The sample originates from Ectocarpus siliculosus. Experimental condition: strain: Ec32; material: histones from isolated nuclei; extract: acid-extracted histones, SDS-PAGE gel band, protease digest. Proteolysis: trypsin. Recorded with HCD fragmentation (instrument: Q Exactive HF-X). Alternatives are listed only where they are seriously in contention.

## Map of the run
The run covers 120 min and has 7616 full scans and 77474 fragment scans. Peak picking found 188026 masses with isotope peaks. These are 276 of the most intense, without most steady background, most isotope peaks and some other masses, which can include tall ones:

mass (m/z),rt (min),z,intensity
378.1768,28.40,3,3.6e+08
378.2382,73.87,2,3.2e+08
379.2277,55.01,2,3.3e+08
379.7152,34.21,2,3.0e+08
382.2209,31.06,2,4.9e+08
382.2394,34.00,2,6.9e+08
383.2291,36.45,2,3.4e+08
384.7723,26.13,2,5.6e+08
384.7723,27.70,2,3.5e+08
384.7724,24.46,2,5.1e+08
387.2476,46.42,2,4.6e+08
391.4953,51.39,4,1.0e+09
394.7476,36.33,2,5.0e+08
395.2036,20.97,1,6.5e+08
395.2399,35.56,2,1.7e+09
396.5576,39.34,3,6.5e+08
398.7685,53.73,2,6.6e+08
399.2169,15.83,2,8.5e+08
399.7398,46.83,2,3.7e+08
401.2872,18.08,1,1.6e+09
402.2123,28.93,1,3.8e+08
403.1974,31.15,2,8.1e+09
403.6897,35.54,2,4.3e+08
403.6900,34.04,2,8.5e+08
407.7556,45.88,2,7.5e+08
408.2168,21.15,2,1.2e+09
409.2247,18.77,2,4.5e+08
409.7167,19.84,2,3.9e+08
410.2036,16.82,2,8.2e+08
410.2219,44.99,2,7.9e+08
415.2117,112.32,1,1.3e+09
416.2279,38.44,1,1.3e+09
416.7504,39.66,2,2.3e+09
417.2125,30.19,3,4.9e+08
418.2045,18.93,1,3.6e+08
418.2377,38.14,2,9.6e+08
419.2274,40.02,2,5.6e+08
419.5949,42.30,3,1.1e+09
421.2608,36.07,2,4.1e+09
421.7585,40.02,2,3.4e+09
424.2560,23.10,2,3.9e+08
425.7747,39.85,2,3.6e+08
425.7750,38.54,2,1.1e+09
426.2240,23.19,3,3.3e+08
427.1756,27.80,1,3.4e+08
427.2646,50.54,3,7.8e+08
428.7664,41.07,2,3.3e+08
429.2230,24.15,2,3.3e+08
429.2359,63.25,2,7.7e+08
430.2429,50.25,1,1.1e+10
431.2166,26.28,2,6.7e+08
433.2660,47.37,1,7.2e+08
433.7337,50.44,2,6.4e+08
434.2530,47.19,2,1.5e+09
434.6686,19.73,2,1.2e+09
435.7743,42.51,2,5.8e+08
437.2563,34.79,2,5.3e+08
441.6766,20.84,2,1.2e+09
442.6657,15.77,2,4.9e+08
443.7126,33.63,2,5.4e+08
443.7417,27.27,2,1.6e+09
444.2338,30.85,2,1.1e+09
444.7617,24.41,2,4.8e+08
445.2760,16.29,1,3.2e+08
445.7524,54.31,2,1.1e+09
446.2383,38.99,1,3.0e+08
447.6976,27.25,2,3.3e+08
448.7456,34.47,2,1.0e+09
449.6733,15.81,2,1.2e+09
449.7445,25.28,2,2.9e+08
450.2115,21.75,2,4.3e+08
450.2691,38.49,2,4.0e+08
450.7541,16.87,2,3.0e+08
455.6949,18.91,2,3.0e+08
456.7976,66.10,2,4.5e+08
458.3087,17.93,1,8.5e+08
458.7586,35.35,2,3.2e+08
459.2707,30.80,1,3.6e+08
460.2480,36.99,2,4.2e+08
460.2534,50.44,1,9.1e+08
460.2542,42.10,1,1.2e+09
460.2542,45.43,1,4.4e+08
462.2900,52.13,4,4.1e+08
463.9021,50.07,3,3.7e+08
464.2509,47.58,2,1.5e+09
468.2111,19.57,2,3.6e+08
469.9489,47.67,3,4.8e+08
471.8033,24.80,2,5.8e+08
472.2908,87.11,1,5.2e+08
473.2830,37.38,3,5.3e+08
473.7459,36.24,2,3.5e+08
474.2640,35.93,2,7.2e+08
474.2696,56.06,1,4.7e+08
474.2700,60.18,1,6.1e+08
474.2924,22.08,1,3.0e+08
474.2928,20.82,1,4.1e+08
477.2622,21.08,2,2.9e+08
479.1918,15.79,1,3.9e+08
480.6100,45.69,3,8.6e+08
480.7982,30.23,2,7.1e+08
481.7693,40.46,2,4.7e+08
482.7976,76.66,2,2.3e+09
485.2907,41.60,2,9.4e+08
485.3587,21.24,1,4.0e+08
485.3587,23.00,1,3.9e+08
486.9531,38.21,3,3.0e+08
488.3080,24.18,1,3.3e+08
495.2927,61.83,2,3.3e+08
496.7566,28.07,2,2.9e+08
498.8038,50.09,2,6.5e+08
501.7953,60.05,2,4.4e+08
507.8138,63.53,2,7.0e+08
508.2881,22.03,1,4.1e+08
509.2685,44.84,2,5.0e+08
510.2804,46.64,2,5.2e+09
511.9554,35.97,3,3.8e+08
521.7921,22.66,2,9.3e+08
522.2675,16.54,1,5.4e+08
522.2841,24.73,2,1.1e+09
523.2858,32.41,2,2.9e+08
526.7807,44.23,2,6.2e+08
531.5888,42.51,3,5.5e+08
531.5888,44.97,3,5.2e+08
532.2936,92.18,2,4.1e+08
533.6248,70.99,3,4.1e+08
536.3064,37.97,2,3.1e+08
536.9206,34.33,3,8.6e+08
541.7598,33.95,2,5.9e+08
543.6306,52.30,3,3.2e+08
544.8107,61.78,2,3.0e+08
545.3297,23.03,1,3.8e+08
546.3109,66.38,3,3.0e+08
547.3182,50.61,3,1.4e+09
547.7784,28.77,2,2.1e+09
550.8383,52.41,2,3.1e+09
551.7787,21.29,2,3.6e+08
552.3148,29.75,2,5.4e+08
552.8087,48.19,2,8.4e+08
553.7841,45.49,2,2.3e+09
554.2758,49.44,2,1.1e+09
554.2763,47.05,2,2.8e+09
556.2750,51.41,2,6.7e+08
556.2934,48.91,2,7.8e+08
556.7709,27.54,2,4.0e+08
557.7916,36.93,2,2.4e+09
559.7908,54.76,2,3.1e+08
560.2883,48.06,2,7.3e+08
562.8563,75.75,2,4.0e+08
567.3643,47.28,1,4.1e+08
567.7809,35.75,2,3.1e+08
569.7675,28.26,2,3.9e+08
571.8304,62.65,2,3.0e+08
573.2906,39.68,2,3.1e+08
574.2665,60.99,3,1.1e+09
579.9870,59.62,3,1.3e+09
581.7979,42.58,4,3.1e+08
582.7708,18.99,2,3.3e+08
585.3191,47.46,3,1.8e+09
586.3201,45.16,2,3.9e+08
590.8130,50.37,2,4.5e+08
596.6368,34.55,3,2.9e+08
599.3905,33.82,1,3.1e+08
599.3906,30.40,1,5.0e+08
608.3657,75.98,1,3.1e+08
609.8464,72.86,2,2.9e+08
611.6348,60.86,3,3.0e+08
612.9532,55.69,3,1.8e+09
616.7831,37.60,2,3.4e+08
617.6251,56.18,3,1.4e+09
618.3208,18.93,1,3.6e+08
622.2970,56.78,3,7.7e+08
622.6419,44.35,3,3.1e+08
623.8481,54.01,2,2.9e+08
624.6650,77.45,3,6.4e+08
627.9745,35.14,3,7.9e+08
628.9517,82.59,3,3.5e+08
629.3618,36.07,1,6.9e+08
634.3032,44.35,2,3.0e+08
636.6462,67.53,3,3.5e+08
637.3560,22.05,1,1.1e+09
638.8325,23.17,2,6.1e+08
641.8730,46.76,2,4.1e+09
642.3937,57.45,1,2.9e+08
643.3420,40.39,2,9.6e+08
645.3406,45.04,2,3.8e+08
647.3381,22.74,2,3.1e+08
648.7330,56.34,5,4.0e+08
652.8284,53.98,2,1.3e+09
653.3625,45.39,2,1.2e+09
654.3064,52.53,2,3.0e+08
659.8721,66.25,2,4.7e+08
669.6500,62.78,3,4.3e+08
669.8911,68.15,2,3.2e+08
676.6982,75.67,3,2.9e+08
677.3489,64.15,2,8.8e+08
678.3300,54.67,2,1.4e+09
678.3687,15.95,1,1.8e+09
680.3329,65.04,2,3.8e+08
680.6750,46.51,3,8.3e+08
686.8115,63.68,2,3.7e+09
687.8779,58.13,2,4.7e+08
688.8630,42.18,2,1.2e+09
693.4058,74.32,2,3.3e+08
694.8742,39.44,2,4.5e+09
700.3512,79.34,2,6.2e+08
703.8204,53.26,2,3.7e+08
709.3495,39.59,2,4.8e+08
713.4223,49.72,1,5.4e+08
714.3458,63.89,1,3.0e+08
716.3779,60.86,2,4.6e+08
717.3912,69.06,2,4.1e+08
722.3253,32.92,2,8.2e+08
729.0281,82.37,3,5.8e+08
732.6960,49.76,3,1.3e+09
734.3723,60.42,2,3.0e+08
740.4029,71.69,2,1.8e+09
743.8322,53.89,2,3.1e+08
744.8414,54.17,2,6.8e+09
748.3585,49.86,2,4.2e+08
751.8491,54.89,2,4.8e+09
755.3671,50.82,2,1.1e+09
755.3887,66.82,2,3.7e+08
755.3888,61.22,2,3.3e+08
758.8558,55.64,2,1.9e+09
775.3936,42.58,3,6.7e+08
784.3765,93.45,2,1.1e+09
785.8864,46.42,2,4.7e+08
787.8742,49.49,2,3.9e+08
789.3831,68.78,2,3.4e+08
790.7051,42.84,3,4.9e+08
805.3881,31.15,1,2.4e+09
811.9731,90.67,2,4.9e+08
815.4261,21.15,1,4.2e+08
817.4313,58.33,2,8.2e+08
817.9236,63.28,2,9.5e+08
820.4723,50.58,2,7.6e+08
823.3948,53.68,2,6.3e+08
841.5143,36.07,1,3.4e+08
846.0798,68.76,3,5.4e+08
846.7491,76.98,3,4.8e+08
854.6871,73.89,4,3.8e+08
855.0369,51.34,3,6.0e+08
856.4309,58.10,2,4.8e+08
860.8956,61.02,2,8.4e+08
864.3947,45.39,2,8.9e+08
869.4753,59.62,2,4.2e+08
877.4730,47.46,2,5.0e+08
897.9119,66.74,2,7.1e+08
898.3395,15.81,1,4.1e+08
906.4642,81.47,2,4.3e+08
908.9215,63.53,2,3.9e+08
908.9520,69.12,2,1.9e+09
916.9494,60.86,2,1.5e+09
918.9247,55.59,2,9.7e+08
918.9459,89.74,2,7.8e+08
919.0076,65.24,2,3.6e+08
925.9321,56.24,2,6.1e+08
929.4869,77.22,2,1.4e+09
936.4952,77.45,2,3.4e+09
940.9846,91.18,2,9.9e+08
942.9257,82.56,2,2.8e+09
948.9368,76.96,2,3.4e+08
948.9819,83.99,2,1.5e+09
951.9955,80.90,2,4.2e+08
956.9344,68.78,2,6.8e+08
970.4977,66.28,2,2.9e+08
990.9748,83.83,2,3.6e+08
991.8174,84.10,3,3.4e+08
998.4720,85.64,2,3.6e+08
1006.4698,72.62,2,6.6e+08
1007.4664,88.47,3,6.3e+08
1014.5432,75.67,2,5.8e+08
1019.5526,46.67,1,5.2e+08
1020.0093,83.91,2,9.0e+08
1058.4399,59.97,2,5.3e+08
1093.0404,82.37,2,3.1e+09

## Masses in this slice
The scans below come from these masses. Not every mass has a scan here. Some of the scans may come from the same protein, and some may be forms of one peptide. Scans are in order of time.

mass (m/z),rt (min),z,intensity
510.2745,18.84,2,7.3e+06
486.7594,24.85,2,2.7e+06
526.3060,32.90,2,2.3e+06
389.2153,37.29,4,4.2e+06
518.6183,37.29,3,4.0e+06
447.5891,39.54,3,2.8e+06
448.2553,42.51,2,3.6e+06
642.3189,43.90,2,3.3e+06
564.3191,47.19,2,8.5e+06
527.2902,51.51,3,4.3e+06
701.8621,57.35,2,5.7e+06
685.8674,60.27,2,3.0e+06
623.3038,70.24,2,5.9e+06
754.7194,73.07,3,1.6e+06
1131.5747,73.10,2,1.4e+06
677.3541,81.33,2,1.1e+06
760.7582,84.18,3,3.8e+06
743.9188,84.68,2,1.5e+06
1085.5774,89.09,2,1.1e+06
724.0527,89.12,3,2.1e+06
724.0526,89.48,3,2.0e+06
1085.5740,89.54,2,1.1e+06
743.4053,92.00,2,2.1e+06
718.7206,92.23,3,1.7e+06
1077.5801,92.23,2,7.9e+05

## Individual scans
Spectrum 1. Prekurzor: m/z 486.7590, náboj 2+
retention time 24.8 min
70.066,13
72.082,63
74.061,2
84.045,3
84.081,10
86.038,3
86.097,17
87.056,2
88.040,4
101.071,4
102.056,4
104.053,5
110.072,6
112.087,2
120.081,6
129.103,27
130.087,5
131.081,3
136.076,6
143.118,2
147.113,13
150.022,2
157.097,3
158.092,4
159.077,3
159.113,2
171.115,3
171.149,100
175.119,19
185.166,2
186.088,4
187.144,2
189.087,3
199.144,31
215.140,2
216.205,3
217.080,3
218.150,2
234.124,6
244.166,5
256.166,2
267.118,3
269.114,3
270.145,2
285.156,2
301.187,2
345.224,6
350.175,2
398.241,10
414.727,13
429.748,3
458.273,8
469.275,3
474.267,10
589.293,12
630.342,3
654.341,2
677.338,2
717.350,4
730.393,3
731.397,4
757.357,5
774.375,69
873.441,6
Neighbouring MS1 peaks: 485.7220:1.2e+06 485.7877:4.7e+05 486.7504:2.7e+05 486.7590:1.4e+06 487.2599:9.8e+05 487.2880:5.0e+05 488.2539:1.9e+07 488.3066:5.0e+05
What it could be:
1. VVGQDEAVR (prob. 99%)
Fragment assignments: immonium V at 72.082, immonium E-H2O at 84.045, immonium D at 88.040, immonium Q at 101.071, immonium E at 102.056, immonium R-NH3 at 112.087, int(VG-CO) at 129.103, int(VG) at 157.097, y1-NH3 at 158.092, a2 at 171.149, y1 at 175.119, int(GQ) at 186.088, b2 at 199.144, b3 at 256.166, int(VGQ) at 285.156, y3 at 345.224, y6-H2O^2 at 350.175, y4 at 474.267, y5 at 589.293, y6 at 717.350, y7 at 774.375, y8 at 873.441

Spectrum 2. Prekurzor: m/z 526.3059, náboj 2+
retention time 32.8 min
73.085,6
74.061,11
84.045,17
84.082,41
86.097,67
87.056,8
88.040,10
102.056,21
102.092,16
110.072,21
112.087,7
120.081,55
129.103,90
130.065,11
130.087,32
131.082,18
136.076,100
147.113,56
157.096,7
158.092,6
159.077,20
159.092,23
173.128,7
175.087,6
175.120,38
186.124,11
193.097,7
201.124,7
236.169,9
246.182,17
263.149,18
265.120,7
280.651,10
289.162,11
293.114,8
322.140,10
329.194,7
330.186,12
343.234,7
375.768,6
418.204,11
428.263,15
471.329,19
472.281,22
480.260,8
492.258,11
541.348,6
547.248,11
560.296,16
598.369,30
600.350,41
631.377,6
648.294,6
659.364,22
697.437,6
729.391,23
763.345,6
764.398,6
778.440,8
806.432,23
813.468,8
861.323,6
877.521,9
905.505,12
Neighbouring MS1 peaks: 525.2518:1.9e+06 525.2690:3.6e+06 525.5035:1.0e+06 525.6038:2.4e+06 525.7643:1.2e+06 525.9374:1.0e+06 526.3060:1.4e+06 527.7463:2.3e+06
What it could be:
1. RFQQVFVK (prob. 45%)
Fragment assignments: immonium Q-NH3 at 84.045, immonium K-NH3 at 84.082, immonium R-NH3 at 112.087, immonium F at 120.081, y1-H2O at 129.103, y1-NH3 at 130.087, y1 at 147.113, y2 at 246.182, b4^2 at 280.651, b5^2 at 330.186, b4 at 560.296, b5 at 659.364, a6 at 778.440, b6 at 806.432, b7 at 905.505
Likely interfering peptide: RLASIGVDNTEENR [z=3] - y1 at 175.120, y2 at 289.162, y3 at 418.204, b4 at 428.263, b5 at 541.348, y4 at 547.248, b6 at 598.369, y5 at 648.294, b7 at 697.437

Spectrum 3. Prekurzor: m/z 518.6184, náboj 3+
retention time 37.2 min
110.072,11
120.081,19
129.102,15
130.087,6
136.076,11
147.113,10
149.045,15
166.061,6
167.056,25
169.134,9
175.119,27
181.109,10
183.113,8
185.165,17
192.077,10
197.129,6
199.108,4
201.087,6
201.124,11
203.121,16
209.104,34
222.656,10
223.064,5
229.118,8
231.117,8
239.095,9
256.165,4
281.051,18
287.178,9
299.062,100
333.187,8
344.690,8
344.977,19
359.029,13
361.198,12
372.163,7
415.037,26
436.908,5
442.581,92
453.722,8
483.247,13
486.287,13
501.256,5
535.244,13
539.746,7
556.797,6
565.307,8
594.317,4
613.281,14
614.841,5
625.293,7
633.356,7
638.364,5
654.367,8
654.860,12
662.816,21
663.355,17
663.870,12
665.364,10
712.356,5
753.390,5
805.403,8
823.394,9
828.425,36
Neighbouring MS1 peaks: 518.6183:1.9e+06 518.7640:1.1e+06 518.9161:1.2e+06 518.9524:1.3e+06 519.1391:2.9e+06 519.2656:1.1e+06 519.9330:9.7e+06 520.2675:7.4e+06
What it could be:
1. LDPVIGRDDEIRR (prob. 99%)
Fragment assignments: y1 at 175.119, a2 at 201.124, y3^2 at 222.656, b2 at 229.118, y4^2 at 287.178, y5^2 at 344.690, y11^3 at 442.581, y9-NH3^2 at 556.797, y9^2 at 565.307, y10^2 at 614.841, y11-H2O^2 at 654.367, y11-NH3^2 at 654.860

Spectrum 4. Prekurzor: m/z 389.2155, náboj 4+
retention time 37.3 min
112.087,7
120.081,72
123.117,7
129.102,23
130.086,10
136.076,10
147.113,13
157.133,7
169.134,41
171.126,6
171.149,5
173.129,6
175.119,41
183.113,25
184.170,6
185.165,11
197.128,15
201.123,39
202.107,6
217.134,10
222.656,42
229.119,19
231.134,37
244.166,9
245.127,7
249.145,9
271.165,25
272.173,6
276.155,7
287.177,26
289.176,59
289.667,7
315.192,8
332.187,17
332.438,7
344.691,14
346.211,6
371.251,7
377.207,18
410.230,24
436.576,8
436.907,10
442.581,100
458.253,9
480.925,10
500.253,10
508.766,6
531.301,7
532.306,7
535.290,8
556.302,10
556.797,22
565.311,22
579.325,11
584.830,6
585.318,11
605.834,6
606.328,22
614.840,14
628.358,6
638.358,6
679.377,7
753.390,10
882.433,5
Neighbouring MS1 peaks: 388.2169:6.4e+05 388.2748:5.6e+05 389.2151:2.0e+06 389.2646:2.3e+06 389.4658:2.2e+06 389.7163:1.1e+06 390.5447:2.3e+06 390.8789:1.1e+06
Same neutral mass as scan 3, at another charge and at about the same time. The peaks in common include that scan's b2, y1, y3^2, y4^2, y5^2, y9^2, y10^2 and y11^3.
What it could be:
1. LDPVIGRDDEIRR (prob. 99%)
Fragment assignments: immonium R-NH3 at 112.087, int(PV-CO) at 169.134, y1 at 175.119, int(PV) at 197.128, a2 at 201.123, y3^2 at 222.656, b2 at 229.119, y4^2 at 287.177, y11^4 at 332.187, y11^4 M+1 at 332.438, y5^2 at 344.691, y9^3 at 377.207, y10^3 at 410.230, y11^3 at 442.581, y12^3 at 480.925, y8-NH3^2 at 500.253, y8^2 at 508.766, y9-H2O^2 at 556.302, y9-NH3^2 at 556.797, y9^2 at 565.311, y10-H2O^2 at 605.834, y10-NH3^2 at 606.328, y10^2 at 614.840, int(PVIGRD) at 638.358

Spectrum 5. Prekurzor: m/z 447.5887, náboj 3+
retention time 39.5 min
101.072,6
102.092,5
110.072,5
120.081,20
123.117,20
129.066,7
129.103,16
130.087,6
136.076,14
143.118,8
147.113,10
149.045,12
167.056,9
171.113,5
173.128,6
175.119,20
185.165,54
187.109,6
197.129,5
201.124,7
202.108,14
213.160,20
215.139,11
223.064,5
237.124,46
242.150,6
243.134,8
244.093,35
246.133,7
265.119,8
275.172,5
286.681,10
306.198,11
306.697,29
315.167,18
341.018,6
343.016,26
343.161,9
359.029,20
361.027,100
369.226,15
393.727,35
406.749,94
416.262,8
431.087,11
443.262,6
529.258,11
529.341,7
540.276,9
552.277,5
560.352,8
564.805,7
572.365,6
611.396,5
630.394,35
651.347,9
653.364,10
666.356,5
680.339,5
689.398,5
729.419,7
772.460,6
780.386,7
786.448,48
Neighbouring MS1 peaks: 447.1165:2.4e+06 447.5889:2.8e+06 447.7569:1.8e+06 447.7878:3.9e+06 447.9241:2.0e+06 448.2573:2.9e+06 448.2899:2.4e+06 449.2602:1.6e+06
What it could be:
1. IVAGDVPESLKGR (prob. 99%)
Fragment assignments: y1 at 175.119, a2 at 185.165, b2 at 213.160, int(AGD) at 244.093, int(VAGD) at 343.161, y7^2 at 393.727, y8^2 at 443.262, y5 at 560.352, y11^2 at 564.805, y6 at 689.398, y7 at 786.448

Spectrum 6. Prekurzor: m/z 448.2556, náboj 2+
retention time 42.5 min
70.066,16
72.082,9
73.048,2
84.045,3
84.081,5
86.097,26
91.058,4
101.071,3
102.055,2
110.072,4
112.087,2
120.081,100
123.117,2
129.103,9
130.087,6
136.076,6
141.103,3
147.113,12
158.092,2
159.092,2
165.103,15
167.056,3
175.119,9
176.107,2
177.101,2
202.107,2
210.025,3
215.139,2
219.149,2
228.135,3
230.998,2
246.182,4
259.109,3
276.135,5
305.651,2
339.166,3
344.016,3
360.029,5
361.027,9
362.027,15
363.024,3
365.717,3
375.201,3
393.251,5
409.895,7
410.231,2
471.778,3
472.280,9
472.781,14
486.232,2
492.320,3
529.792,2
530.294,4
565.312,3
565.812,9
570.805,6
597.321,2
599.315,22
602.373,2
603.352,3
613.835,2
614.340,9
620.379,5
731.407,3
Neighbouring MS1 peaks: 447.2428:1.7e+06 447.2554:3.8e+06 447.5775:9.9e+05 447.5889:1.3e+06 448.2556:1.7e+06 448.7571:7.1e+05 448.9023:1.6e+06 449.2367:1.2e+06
What it could be:
1. FQQVFVK (prob. 99%)
Fragment assignments: immonium V at 72.082, immonium Q-NH3 at 84.045, immonium K-NH3 at 84.081, immonium Q at 101.071, immonium F at 120.081, y1-H2O at 129.103, y1-NH3 at 130.087, y1 at 147.113, y2 at 246.182, b2-NH3 at 259.109, b2 at 276.135, int(QVF) at 375.201, y3 at 393.251, b4-NH3 at 486.232, y4 at 492.320, y5-NH3 at 603.352, y5 at 620.379, y6-NH3 at 731.407

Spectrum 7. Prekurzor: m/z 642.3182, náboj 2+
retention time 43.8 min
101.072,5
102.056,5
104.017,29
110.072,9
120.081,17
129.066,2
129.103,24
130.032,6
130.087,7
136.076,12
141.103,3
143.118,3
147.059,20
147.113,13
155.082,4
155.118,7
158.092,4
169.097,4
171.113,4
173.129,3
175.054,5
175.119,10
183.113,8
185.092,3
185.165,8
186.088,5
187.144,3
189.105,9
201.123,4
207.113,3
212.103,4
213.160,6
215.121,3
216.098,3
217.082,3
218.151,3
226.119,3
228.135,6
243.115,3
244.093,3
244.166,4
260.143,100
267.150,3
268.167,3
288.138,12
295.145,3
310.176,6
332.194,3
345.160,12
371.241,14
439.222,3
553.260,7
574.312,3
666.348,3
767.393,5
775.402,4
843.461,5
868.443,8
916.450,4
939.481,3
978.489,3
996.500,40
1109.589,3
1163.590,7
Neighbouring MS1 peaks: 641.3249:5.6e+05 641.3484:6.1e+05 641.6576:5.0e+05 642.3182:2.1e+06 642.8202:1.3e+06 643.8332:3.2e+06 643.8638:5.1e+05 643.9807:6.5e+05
What it could be:
1. C[Propionamide]IGATTLNEYK (prob. 90%)
Fragment assignments: int(GA-CO) at 101.072, immonium E at 102.056, int(GA) at 129.066, y1-H2O at 129.103, y1-NH3 at 130.087, immonium Y at 136.076, int(IG-CO) at 143.118, a1 at 147.059, y1 at 147.113, int(IG) at 171.113, int(NE-CO) at 216.098, int(LN) at 228.135, int(NE) at 244.093, a2 at 260.143, b2 at 288.138, y2 at 310.176, b3 at 345.160, y3 at 439.222, y4 at 553.260, y5 at 666.348, y6 at 767.393, y7 at 868.443, y8 at 939.481, y9-H2O at 978.489, y9 at 996.500, y10 at 1109.589

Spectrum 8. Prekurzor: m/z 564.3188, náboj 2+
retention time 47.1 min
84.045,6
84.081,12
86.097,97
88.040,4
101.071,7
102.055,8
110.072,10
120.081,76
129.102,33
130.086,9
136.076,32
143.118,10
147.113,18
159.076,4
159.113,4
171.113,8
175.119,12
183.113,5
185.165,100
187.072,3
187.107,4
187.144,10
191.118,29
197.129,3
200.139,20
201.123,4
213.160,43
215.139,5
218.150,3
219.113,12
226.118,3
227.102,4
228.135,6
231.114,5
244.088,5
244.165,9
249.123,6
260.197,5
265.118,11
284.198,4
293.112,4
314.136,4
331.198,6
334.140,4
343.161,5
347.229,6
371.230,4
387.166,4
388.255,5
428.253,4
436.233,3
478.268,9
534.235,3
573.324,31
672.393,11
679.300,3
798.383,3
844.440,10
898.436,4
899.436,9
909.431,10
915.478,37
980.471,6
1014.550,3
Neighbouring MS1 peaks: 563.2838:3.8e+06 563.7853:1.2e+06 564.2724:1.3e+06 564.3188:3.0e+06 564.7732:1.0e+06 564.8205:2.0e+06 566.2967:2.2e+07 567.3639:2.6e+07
Compared with scan 5, the neutral mass is about 213.12 Da lighter. Recurring here: scan 5's b2. Moved by the same mass: that scan's y5 to 347.229 (y3 here), y7 to 573.324 (y5 here).
What it could be:
1. IVAGDVPESLK (prob. 99%)
Fragment assignments: immonium E-H2O at 84.045, immonium K-NH3 at 84.081, immonium L/I at 86.097, immonium D at 88.040, immonium E at 102.055, y1-H2O at 129.102, y1-NH3 at 130.086, int(VA-CO) at 143.118, y1 at 147.113, int(VA) at 171.113, int(SL-H2O) at 183.113, a2 at 185.165, int(VP) at 197.129, int(SL) at 201.123, b2 at 213.160, int(PE) at 227.102, int(VAG) at 228.135, y2 at 260.197, b3 at 284.198, int(PES) at 314.136, int(VAGD) at 343.161, y3 at 347.229, y5 at 573.324, y6 at 672.393, y8 at 844.440, y9 at 915.478, y10 at 1014.550

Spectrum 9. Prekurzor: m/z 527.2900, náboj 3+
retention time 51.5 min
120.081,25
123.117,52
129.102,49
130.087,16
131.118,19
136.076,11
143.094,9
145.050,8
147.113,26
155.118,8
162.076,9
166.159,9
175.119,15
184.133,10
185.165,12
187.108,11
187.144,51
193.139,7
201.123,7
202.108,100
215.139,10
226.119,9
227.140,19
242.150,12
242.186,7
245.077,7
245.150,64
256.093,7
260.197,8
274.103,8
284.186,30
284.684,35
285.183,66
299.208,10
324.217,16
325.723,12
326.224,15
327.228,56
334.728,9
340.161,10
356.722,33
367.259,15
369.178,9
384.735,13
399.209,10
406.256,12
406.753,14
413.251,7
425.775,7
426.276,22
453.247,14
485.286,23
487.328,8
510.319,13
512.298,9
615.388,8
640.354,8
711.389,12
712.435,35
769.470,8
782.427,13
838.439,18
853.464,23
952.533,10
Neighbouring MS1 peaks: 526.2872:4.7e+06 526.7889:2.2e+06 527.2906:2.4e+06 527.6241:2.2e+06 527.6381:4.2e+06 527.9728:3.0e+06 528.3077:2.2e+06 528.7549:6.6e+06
What it could be:
1. LQDASLVAAAQLSHR (prob. 90%)
Fragment assignments: y1 at 175.119, b2 at 242.150, y3 at 399.209, y4 at 512.298, y5 at 640.354, y6 at 711.389, y7 at 782.427, y8 at 853.464, y9 at 952.533

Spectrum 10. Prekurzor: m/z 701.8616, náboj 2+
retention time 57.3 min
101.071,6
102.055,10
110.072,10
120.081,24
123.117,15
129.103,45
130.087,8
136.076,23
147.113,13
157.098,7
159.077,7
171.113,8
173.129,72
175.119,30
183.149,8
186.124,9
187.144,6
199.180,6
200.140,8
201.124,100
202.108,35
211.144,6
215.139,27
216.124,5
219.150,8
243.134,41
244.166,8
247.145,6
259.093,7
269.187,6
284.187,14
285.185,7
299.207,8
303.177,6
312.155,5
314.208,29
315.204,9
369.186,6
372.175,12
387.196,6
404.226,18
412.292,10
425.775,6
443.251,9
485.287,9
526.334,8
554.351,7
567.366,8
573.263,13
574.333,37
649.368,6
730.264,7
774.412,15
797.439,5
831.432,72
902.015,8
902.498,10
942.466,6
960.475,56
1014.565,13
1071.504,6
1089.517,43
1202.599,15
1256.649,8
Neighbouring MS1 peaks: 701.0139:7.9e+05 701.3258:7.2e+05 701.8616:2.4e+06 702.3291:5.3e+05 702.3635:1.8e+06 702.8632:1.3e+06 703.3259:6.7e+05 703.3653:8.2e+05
What it could be:
1. SLLEEGAEGLTQR (prob. 99%)
Fragment assignments: immonium Q at 101.071, immonium E at 102.055, int(GL) at 171.113, a2 at 173.129, y1 at 175.119, int(LT-CO) at 187.144, b2 at 201.124, int(LT) at 215.139, int(LE) at 243.134, int(EE) at 259.093, y2 at 303.177, b3 at 314.208, int(LEE) at 372.175, y3-NH3 at 387.196, y3 at 404.226, b4 at 443.251, y5 at 574.333, y7 at 774.412, y8 at 831.432, y9-H2O at 942.466, y9 at 960.475, y10-H2O at 1071.504, y10 at 1089.517, y11 at 1202.599

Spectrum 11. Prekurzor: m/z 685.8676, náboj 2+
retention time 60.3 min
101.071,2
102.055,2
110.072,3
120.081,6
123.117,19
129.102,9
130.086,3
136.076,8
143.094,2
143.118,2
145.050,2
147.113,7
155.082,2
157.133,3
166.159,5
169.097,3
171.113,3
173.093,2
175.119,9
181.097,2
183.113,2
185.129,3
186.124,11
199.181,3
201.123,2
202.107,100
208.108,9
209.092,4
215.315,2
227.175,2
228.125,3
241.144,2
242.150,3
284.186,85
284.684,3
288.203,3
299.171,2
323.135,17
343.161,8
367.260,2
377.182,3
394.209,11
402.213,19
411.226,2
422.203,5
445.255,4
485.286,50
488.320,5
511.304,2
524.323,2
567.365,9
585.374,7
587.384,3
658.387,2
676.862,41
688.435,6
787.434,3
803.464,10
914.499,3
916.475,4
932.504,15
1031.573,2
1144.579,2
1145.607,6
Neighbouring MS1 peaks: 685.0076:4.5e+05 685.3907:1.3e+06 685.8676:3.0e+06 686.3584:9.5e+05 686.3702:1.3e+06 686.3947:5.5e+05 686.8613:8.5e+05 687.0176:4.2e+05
What it could be:
1. QPNVEDTVSILR (prob. 99%)
Fragment assignments: a1 at 101.071, immonium E at 102.055, y1 at 175.119, b2-H2O at 208.108, b2-NH3 at 209.092, y2 at 288.203, b3-NH3 at 323.135, int(NVE) at 343.161, b4-NH3 at 422.203, y4 at 488.320, y5 at 587.384, precursor-H2O^2 at 676.862, y6 at 688.435, y7 at 803.464, y8-H2O at 914.499, y8 at 932.504, y9 at 1031.573, y10 at 1145.607

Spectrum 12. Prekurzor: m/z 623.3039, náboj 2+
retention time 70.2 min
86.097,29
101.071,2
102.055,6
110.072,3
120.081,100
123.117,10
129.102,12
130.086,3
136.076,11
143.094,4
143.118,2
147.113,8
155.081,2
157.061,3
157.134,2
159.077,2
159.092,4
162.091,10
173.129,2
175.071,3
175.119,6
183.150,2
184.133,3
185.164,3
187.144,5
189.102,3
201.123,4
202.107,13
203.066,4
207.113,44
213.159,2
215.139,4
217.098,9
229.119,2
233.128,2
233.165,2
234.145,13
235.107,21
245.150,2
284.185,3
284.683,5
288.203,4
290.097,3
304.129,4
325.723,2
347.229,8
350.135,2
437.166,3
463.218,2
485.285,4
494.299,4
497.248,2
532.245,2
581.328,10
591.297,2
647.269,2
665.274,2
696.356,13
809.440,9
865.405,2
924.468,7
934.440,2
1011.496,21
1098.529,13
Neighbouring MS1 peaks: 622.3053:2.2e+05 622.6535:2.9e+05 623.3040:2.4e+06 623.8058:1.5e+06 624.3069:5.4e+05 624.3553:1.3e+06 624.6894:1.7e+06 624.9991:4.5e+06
What it could be:
1. FSSDLDSFLSK (prob. 99%)
Fragment assignments: immonium L/I at 86.097, immonium F at 120.081, y1-H2O at 129.102, y1-NH3 at 130.086, y1 at 147.113, int(SS-H2O) at 157.061, int(LS-CO) at 173.129, int(SS) at 175.071, int(LS) at 201.123, int(SD) at 203.066, a2 at 207.113, b2-H2O at 217.098, int(DL) at 229.119, y2 at 234.145, b2 at 235.107, int(SSD) at 290.097, b3-H2O at 304.129, y3 at 347.229, int(DSF) at 350.135, b4 at 437.166, int(LDSF) at 463.218, y4 at 494.299, y9-H2O^2 at 497.248, b5-H2O at 532.245, y5 at 581.328, b6-H2O at 647.269, b6 at 665.274, y6 at 696.356, y7 at 809.440, y8 at 924.468, y9 at 1011.496, y10 at 1098.529

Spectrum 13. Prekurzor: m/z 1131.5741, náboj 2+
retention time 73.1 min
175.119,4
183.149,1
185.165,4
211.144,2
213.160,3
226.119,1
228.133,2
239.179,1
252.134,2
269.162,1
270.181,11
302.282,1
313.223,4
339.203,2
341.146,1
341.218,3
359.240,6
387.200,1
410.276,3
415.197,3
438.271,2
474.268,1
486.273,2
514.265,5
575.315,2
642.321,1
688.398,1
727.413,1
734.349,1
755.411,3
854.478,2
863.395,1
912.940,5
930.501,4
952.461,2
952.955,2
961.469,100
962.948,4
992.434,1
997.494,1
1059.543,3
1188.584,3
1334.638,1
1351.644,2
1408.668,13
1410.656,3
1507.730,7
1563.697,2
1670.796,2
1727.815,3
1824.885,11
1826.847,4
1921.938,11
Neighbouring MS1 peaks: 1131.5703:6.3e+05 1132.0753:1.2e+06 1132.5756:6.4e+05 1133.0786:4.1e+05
What it could be:
1. LVGAPPGYVGYEEGGQLTDAIR (prob. 99%)
Fragment assignments: y1 at 175.119, a2 at 185.165, b2 at 213.160, int(GAP) at 226.119, int(VGA) at 228.133, int(PPG) at 252.134, b3 at 270.181, a4 at 313.223, b4 at 341.218, y3 at 359.240, a5 at 410.276, int(PPGY) at 415.197, b5 at 438.271, y4 at 474.268, int(PPGYV) at 514.265, y5 at 575.315, y6 at 688.398, a8 at 727.413, b8 at 755.411, b9 at 854.478, y17^2 at 912.940, y9 at 930.501, y18-H2O^2 at 952.461, y18-NH3^2 at 952.955, y18^2 at 961.469, y10 at 1059.543, y11 at 1188.584, y12 at 1351.644, y13 at 1408.668, y14 at 1507.730, y15 at 1670.796, y16 at 1727.815, y17 at 1824.885, y18 at 1921.938

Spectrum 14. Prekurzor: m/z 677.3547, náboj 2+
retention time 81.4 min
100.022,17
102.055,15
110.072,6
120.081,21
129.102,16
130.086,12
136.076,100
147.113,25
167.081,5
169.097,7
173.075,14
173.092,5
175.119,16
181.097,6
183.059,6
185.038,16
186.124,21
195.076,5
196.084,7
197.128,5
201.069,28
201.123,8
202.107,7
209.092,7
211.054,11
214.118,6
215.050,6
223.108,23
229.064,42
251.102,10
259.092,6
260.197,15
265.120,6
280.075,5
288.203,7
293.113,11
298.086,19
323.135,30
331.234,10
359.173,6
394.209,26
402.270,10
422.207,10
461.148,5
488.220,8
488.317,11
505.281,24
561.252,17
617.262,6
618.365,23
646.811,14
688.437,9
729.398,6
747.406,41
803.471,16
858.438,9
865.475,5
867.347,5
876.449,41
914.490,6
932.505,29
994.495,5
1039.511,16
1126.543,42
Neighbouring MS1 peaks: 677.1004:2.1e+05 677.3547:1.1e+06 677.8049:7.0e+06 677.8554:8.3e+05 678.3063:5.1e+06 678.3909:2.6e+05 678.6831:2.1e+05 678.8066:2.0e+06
Against scan 11, this peptide measures about 17.03 Da lighter. Recurring here: that scan's y1, y2, y4, y6 and y8.
What it could be:
1. [Gln->pyro-Glu]-QPNVEDTVSILR (prob. 90%)
Fragment assignments: immonium E at 102.055, y1 at 175.119, a2 at 181.097, b2 at 209.092, y2 at 288.203, b3 at 323.135, a4 at 394.209, b4 at 422.207, y4 at 488.317, y6 at 688.437, y8-H2O at 914.490, y8 at 932.505

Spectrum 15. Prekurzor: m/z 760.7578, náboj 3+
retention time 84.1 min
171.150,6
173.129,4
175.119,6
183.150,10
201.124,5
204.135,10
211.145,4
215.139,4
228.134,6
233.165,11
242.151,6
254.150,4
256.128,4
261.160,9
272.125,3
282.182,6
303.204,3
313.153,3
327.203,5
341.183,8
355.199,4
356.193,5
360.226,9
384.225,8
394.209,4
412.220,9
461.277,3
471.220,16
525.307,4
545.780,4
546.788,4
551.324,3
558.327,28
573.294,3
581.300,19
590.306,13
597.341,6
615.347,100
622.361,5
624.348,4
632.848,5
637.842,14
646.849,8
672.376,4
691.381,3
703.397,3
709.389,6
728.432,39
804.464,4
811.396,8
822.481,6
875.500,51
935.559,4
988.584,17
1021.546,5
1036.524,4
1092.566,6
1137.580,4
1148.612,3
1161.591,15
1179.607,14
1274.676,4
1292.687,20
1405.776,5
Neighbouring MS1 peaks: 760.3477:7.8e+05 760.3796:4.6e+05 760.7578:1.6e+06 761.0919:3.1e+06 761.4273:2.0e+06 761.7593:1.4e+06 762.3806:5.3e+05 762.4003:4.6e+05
What it could be:
1. AGLNDPDKPIASLIFLGPTGVGK (prob. 99%)
Fragment assignments: int(SL-CO) at 173.129, int(PI-CO) at 183.150, int(SL) at 201.124, y2 at 204.135, int(PI) at 211.145, int(LN) at 228.134, int(IF-CO) at 233.165, b3 at 242.151, int(GPT) at 256.128, int(IF) at 261.160, int(PIA) at 282.182, y3 at 303.204, int(GPTG) at 313.153, int(PDK) at 341.183, int(PTGV) at 355.199, b4 at 356.193, y4 at 360.226, int(PTGVG) at 412.220, y5 at 461.277, b5 at 471.220, b11^2 at 546.788, int(PDKPI) at 551.324, y6 at 558.327, b12-H2O^2 at 581.300, b12^2 at 590.306, y7-H2O at 597.341, y7 at 615.347, int(PDKPIA) at 622.361, b13-H2O^2 at 637.842, b13^2 at 646.849, b14^2 at 703.397, y8 at 728.432, b8 at 811.396, y9 at 875.500, y10 at 988.584, b11 at 1092.566, b12-H2O at 1161.591, b12 at 1179.607, b13-H2O at 1274.676, b13 at 1292.687, b14 at 1405.776

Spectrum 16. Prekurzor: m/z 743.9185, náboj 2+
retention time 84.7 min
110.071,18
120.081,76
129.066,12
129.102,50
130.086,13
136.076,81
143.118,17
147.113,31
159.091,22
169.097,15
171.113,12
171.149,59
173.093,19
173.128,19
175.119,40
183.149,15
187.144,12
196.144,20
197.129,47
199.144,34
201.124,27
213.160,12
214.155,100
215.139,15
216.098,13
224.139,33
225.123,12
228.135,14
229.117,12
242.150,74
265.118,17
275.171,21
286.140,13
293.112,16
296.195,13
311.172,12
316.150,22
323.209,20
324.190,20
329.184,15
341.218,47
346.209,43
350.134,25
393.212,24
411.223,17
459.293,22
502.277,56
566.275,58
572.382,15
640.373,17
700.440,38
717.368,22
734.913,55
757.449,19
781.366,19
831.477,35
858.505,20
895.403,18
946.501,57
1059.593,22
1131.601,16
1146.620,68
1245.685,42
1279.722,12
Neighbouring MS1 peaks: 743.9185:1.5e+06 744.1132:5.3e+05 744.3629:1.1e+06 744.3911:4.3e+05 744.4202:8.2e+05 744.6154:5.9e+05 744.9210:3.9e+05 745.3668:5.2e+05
What it could be:
1. QLVSLDMGALIAGAK (prob. 99%)
Fragment assignments: int(GA) at 129.066, y1-H2O at 129.102, y1-NH3 at 130.086, y1 at 147.113, y2-NH3 at 201.124, int(LV) at 213.160, a2 at 214.155, b2-H2O at 224.139, b2-NH3 at 225.123, int(LD) at 229.117, b2 at 242.150, y3 at 275.171, int(SLD) at 316.150, b3-H2O at 323.209, b3-NH3 at 324.190, y4-NH3 at 329.184, b3 at 341.218, y4 at 346.209, b4-NH3 at 411.223, y5 at 459.293, y6 at 572.382, y8 at 700.440, precursor-H2O^2 at 734.913, y9 at 831.477, y10 at 946.501, y11 at 1059.593, y12 at 1146.620, y13 at 1245.685

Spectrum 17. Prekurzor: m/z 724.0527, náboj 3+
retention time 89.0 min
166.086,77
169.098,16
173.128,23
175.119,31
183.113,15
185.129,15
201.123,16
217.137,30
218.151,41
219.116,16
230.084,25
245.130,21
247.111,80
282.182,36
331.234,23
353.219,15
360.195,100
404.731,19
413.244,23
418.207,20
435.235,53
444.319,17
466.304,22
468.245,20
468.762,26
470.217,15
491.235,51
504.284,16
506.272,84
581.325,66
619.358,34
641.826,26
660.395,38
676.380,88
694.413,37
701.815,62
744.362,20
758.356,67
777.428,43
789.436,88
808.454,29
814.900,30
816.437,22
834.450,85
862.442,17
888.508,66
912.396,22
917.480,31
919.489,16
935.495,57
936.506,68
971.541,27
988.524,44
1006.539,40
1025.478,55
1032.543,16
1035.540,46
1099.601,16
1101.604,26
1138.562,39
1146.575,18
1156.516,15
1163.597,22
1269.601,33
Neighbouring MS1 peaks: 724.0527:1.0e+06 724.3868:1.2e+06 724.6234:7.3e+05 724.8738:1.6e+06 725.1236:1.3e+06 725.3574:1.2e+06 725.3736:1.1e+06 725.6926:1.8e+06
What it could be:
1. LPALADLNQAQM[Oxidation]VESELLAK (prob. 98%)
Fragment assignments: y2-NH3 at 201.123, y2 at 218.151, b3 at 282.182, y3 at 331.234, int(PALA) at 353.219, y4 at 444.319, b5 at 466.304, int(PALAD) at 468.245, b6 at 581.325, y6 at 660.395, b7 at 694.413, y7 at 789.436, b8 at 808.454, y8 at 888.508, b9-NH3 at 919.489, b9 at 936.506, y9-CH4SO at 971.541, y9 at 1035.540, y10-CH4SO at 1099.601, y10-NH3 at 1146.575, y10 at 1163.597

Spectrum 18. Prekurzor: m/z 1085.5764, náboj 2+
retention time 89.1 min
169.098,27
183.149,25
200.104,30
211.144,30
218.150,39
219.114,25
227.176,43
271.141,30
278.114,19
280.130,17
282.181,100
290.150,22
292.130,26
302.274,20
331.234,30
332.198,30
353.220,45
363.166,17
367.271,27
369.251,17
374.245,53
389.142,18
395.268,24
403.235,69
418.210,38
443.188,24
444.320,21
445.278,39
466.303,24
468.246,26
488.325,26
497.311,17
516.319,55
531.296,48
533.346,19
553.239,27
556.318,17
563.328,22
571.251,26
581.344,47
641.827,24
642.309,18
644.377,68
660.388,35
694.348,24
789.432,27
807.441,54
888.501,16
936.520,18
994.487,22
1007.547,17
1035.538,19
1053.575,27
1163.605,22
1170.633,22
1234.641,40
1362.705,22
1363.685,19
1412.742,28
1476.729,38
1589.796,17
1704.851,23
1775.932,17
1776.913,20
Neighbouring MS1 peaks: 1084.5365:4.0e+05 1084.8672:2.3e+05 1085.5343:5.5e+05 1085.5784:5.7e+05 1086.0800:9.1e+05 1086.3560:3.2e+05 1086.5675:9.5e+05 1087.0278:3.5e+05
Same neutral mass as scan 17, in a different charge state and at about the same time. Recurring here: scan 17's y2, y3, y4, y6, y7, y8, y9 and y10.
What it could be:
1. LPALADLNQAQM[Oxidation]VESELLAK (prob. 99%)
Fragment assignments: a2 at 183.149, b2 at 211.144, y2 at 218.150, b3 at 282.181, y3 at 331.234, int(PALA) at 353.220, a4 at 367.271, b4 at 395.268, y4 at 444.320, b5 at 466.303, int(PALAD) at 468.246, b6-H2O at 563.328, y6 at 660.388, y7 at 789.432, y8 at 888.501, b9 at 936.520, b10 at 1007.547, y9 at 1035.538, precursor-CH4SO^2 at 1053.575, y10 at 1163.605, y11-CH4SO at 1170.633, y11 at 1234.641, y12 at 1362.705, b13-H2O at 1363.685, y13-CH4SO at 1412.742, y13 at 1476.729, y14 at 1589.796, y15 at 1704.851

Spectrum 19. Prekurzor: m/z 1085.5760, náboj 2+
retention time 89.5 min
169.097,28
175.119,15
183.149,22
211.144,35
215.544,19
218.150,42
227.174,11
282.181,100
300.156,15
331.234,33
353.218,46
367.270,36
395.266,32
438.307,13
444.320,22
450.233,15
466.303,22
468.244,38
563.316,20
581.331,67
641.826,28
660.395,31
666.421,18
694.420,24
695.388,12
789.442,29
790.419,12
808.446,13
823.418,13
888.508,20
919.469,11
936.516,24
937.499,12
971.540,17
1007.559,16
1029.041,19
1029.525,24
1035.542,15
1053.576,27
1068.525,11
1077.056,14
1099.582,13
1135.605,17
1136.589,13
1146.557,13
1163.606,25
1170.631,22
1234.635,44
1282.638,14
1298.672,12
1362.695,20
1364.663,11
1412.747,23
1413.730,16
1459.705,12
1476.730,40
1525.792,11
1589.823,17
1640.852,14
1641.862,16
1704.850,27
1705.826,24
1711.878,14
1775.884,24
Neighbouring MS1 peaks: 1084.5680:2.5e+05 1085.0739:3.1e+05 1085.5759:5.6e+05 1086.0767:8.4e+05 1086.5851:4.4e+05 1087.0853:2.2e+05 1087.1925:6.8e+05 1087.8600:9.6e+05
Same precursor as scan 18 and at about the same time. Recurring here: scan 18's y8, y9, y10, y11, y12, y13, y14 and y15.
What it could be:
1. LPALADLNQAQM[Oxidation]VESELLAK (prob. 99%)
Fragment assignments: int(PA) at 169.097, a2 at 183.149, b2 at 211.144, y2 at 218.150, int(LL) at 227.174, b3 at 282.181, int(LAD) at 300.156, y3 at 331.234, int(PALA) at 353.218, a4 at 367.270, b4 at 395.266, a5 at 438.307, y4 at 444.320, b5 at 466.303, int(PALAD) at 468.244, b6-H2O at 563.316, b6 at 581.331, y6 at 660.395, a7 at 666.421, b7 at 694.420, y7 at 789.442, y8 at 888.508, b9 at 936.516, y9-CH4SO at 971.540, b10 at 1007.559, y19^2 at 1029.041, y9 at 1035.542, precursor-CH4SO^2 at 1053.576, precursor-NH3^2 at 1077.056, b11 at 1135.605, y10 at 1163.606, y11-CH4SO at 1170.631, y11 at 1234.635, b12 at 1282.638, y12 at 1362.695, y13-CH4SO at 1412.747, y13-NH3 at 1459.705, y13 at 1476.730, y14 at 1589.823, y15-CH4SO at 1640.852, y15-CH4SO M+1 at 1641.862, y15 at 1704.850, y16-CH4SO at 1711.878, y16 at 1775.884

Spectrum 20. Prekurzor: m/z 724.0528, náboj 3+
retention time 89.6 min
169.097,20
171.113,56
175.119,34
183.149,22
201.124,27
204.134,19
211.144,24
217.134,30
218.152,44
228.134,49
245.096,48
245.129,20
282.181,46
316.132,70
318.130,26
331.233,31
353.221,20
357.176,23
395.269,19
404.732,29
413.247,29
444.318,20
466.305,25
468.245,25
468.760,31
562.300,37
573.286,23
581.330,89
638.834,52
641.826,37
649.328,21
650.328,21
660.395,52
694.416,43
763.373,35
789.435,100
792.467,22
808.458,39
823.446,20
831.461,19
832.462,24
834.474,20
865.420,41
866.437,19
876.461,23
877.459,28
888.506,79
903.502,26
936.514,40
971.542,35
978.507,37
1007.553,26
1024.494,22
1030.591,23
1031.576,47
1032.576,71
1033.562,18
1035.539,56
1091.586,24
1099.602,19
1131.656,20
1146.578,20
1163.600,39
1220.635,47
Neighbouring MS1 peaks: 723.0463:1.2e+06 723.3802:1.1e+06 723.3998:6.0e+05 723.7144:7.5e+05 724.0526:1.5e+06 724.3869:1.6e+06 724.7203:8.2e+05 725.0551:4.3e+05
The same precursor as scan 17. Recurring here: scan 17's y2, y3, y4, y6, y7, y8, y9 and y10.
What it could be:
1. LPALADLNQAQM[Oxidation]VESELLAK (prob. 98%)
Fragment assignments: a2 at 183.149, y2-NH3 at 201.124, b2 at 211.144, y2 at 218.152, b3 at 282.181, y3 at 331.233, int(PALA) at 353.221, b4 at 395.269, y4 at 444.318, b5 at 466.305, int(PALAD) at 468.245, b6 at 581.330, y6 at 660.395, b7 at 694.416, y7 at 789.435, b8 at 808.458, y8 at 888.506, b9 at 936.514, y9-CH4SO at 971.542, b10 at 1007.553, y9 at 1035.539, y10-CH4SO at 1099.602, y10-NH3 at 1146.578, y10 at 1163.600
Likely interfering peptide: AVVGSSLGNVFLM[Oxidation]LNSPNFGK [z=3] - b2 at 171.113, y2 at 204.134, y5 at 562.300, y6 at 649.328, y7 at 763.373, y8 at 876.461

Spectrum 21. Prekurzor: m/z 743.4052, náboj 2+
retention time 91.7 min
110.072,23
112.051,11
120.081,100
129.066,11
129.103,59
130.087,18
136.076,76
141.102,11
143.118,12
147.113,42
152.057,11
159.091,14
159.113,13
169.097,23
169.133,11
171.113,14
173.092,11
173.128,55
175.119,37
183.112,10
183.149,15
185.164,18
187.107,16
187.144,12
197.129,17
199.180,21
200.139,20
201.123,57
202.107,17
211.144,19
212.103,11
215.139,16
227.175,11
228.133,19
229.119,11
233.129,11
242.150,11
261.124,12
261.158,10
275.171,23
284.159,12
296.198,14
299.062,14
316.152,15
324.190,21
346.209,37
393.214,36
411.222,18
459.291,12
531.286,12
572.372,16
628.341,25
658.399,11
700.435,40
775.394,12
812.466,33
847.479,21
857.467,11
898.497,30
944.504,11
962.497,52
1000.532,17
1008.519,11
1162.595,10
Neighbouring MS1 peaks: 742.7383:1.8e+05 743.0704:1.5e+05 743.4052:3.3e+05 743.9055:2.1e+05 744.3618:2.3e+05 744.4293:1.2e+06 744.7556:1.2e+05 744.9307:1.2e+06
Against scan 16, the neutral mass is about 1.03 Da lighter. The peaks in common include scan 16's y1, y3, y4, y5, y6 and y8.
What it could be:
1. [Gln->pyro-Glu]-QLVSLDM[Oxidation]GALIAGAK (prob. 99%)
Fragment assignments: y1-H2O at 129.103, y1-NH3 at 130.087, y1 at 147.113, a2 at 197.129, y2-H2O at 200.139, y2-NH3 at 201.123, int(GAL) at 242.150, y3 at 275.171, a3 at 296.198, int(SLD) at 316.152, b3 at 324.190, y4 at 346.209, b4-H2O at 393.214, b4 at 411.222, y5 at 459.291, y6 at 572.372, y8 at 700.435, y9 at 847.479, y10-CH4SO at 898.497, y10 at 962.497, y12 at 1162.595

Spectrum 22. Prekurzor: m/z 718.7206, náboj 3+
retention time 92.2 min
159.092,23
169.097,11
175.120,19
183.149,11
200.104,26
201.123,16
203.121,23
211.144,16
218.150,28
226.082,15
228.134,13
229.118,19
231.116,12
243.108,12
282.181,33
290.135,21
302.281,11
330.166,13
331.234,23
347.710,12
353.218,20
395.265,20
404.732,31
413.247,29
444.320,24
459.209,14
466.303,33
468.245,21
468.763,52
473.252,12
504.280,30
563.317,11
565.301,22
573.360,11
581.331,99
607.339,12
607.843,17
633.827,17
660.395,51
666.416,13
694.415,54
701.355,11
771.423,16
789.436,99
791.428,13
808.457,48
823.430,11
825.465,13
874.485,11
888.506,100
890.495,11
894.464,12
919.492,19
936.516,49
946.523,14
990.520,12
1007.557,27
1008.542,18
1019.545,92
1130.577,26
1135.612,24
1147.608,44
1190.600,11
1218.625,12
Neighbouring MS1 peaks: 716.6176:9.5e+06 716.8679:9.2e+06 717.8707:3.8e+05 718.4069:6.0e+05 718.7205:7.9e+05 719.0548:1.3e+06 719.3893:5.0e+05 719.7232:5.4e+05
Relative to scan 17, the neutral mass is about 16.00 Da lighter. Recurring here: that scan's b8, b9, y2, y3, y4, y6, y7 and y8. Shifted by that mass: scan 17's y9 to 1019.545, y10 to 1147.608.
What it could be:
1. LPALADLNQAQMVESELLAK (prob. 65%)
2. PLALADLNQAQMVESELLAK (prob. 35%)
These differ by one swap of neighbours.
Fragment assignments (top candidate): int(PA) at 169.097, a2 at 183.149, int(QA) at 200.104, y2-NH3 at 201.123, int(MV-CO) at 203.121, b2 at 211.144, y2 at 218.150, int(LN) at 228.134, int(DL) at 229.118, int(MV) at 231.116, int(NQ) at 243.108, b3 at 282.181, int(SEL) at 330.166, y3 at 331.234, int(PALA) at 353.218, b4 at 395.265, y4 at 444.320, int(ESEL) at 459.209, b5 at 466.303, int(PALAD) at 468.245, b6-H2O at 563.317, y10-H2O^2 at 565.301, y5 at 573.360, b6 at 581.331, y6 at 660.395, a7 at 666.416, b7 at 694.415, y7-H2O at 771.423, y7 at 789.436, b8-NH3 at 791.428, b8 at 808.457, y8 at 888.506, b9-NH3 at 919.492, b9 at 936.516, b10-NH3 at 990.520, b10 at 1007.557, y9 at 1019.545, y10-NH3 at 1130.577, b11 at 1135.612, y10 at 1147.608

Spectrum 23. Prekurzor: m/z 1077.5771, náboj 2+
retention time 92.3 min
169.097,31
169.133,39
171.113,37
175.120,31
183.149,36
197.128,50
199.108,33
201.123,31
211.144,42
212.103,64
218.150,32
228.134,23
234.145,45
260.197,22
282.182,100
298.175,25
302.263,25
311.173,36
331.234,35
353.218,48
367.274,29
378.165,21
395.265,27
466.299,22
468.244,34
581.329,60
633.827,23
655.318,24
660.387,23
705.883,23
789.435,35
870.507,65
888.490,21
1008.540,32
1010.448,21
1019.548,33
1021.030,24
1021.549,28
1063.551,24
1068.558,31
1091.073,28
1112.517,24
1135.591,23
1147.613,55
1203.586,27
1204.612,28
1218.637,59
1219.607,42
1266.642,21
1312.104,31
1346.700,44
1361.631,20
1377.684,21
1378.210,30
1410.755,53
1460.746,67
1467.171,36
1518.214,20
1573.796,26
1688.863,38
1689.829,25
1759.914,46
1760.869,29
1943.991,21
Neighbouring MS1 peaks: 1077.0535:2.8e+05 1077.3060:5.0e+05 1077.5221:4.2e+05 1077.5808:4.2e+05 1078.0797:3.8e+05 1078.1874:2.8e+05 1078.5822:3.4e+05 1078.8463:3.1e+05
Against scan 17, the neutral mass is about 16.00 Da lighter. Shared peaks include scan 17's b3, b5, b6, y2, y3, y6, y7 and y8. Shifted by that mass: scan 17's y9 to 1019.548, y10 to 1147.613.
What it could be:
1. LPALADLNQAQMVESELLAK (prob. 99%)
Fragment assignments: int(PA) at 169.097, a2 at 183.149, y2-NH3 at 201.123, b2 at 211.144, y2 at 218.150, int(LN) at 228.134, b3 at 282.182, y3 at 331.234, int(PALA) at 353.218, b4 at 395.265, b5 at 466.299, int(PALAD) at 468.244, b6 at 581.329, y6 at 660.387, y7 at 789.435, y8-H2O at 870.507, y8 at 888.490, y9 at 1019.548, y19^2 at 1021.030, precursor-H2O^2 at 1068.558, b11 at 1135.591, y10 at 1147.613, y11 at 1218.637, b12 at 1266.642, y12 at 1346.700, y13 at 1460.746, y14 at 1573.796, y15 at 1688.863, y16 at 1759.914, y18 at 1943.991

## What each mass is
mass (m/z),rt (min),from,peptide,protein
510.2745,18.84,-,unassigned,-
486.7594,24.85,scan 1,VVGQDEAVR,ATPase (D7FMK6)
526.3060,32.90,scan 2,RFQQVFVK (only a guess),"ATPase (D7FMK6), if the peptide is right"
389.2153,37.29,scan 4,LDPVIGRDDEIRR,ATPase (D7FMK6)
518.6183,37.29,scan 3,LDPVIGRDDEIRR,ATPase (D7FMK6)
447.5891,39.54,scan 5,IVAGDVPESLKGR,ATPase (D7FMK6)
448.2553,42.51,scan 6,FQQVFVK,ATPase (D7FMK6)
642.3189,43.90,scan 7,C[Propionamide]IGATTLNEYK,ATPase (D7FMK6)
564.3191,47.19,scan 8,IVAGDVPESLK,ATPase (D7FMK6)
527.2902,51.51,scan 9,LQDASLVAAAQLSHR,ATPase (D7FMK6)
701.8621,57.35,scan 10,SLLEEGAEGLTQR,ATPase (D7FMK6)
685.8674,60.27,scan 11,QPNVEDTVSILR,ATPase (D7FMK6)
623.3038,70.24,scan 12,FSSDLDSFLSK,ATPase (D7FMK6)
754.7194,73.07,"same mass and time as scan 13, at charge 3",LVGAPPGYVGYEEGGQLTDAIR,ATPase (D7FMK6)
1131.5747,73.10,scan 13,LVGAPPGYVGYEEGGQLTDAIR,ATPase (D7FMK6)
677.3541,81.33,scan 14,[Gln->pyro-Glu]-QPNVEDTVSILR,ATPase (D7FMK6)
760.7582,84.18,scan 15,AGLNDPDKPIASLIFLGPTGVGK,ATPase (D7FMK6)
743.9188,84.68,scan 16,QLVSLDMGALIAGAK,ATPase (D7FMK6)
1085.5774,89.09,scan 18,LPALADLNQAQM[Oxidation]VESELLAK,ATPase (D7FMK6)
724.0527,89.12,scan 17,LPALADLNQAQM[Oxidation]VESELLAK,ATPase (D7FMK6)
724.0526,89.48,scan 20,LPALADLNQAQM[Oxidation]VESELLAK,ATPase (D7FMK6)
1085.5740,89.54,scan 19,LPALADLNQAQM[Oxidation]VESELLAK,ATPase (D7FMK6)
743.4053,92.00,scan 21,[Gln->pyro-Glu]-QLVSLDM[Oxidation]GALIAGAK,ATPase (D7FMK6)
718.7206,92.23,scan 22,LPALADLNQAQMVESELLAK (uncertain),"ATPase (D7FMK6), if the peptide is right"
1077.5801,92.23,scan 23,LPALADLNQAQMVESELLAK,ATPase (D7FMK6)

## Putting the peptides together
- Scans 1, 3, 4, 5, 6, 7, 8, 9, 10, 11, 12, 13, 14, 15, 16, 17, 18, 19, 20, 21 and 23: 14 peptides of ATPase (Esi_0017_0095, D7FMK6). These scans cover residues 24-56, 68-78, 185-197, 231-258, 318-328, 341-359, 373-387, 587-595, 606-628 and 663-684 of its 897 residues. Scans 2 and 22 may belong here too.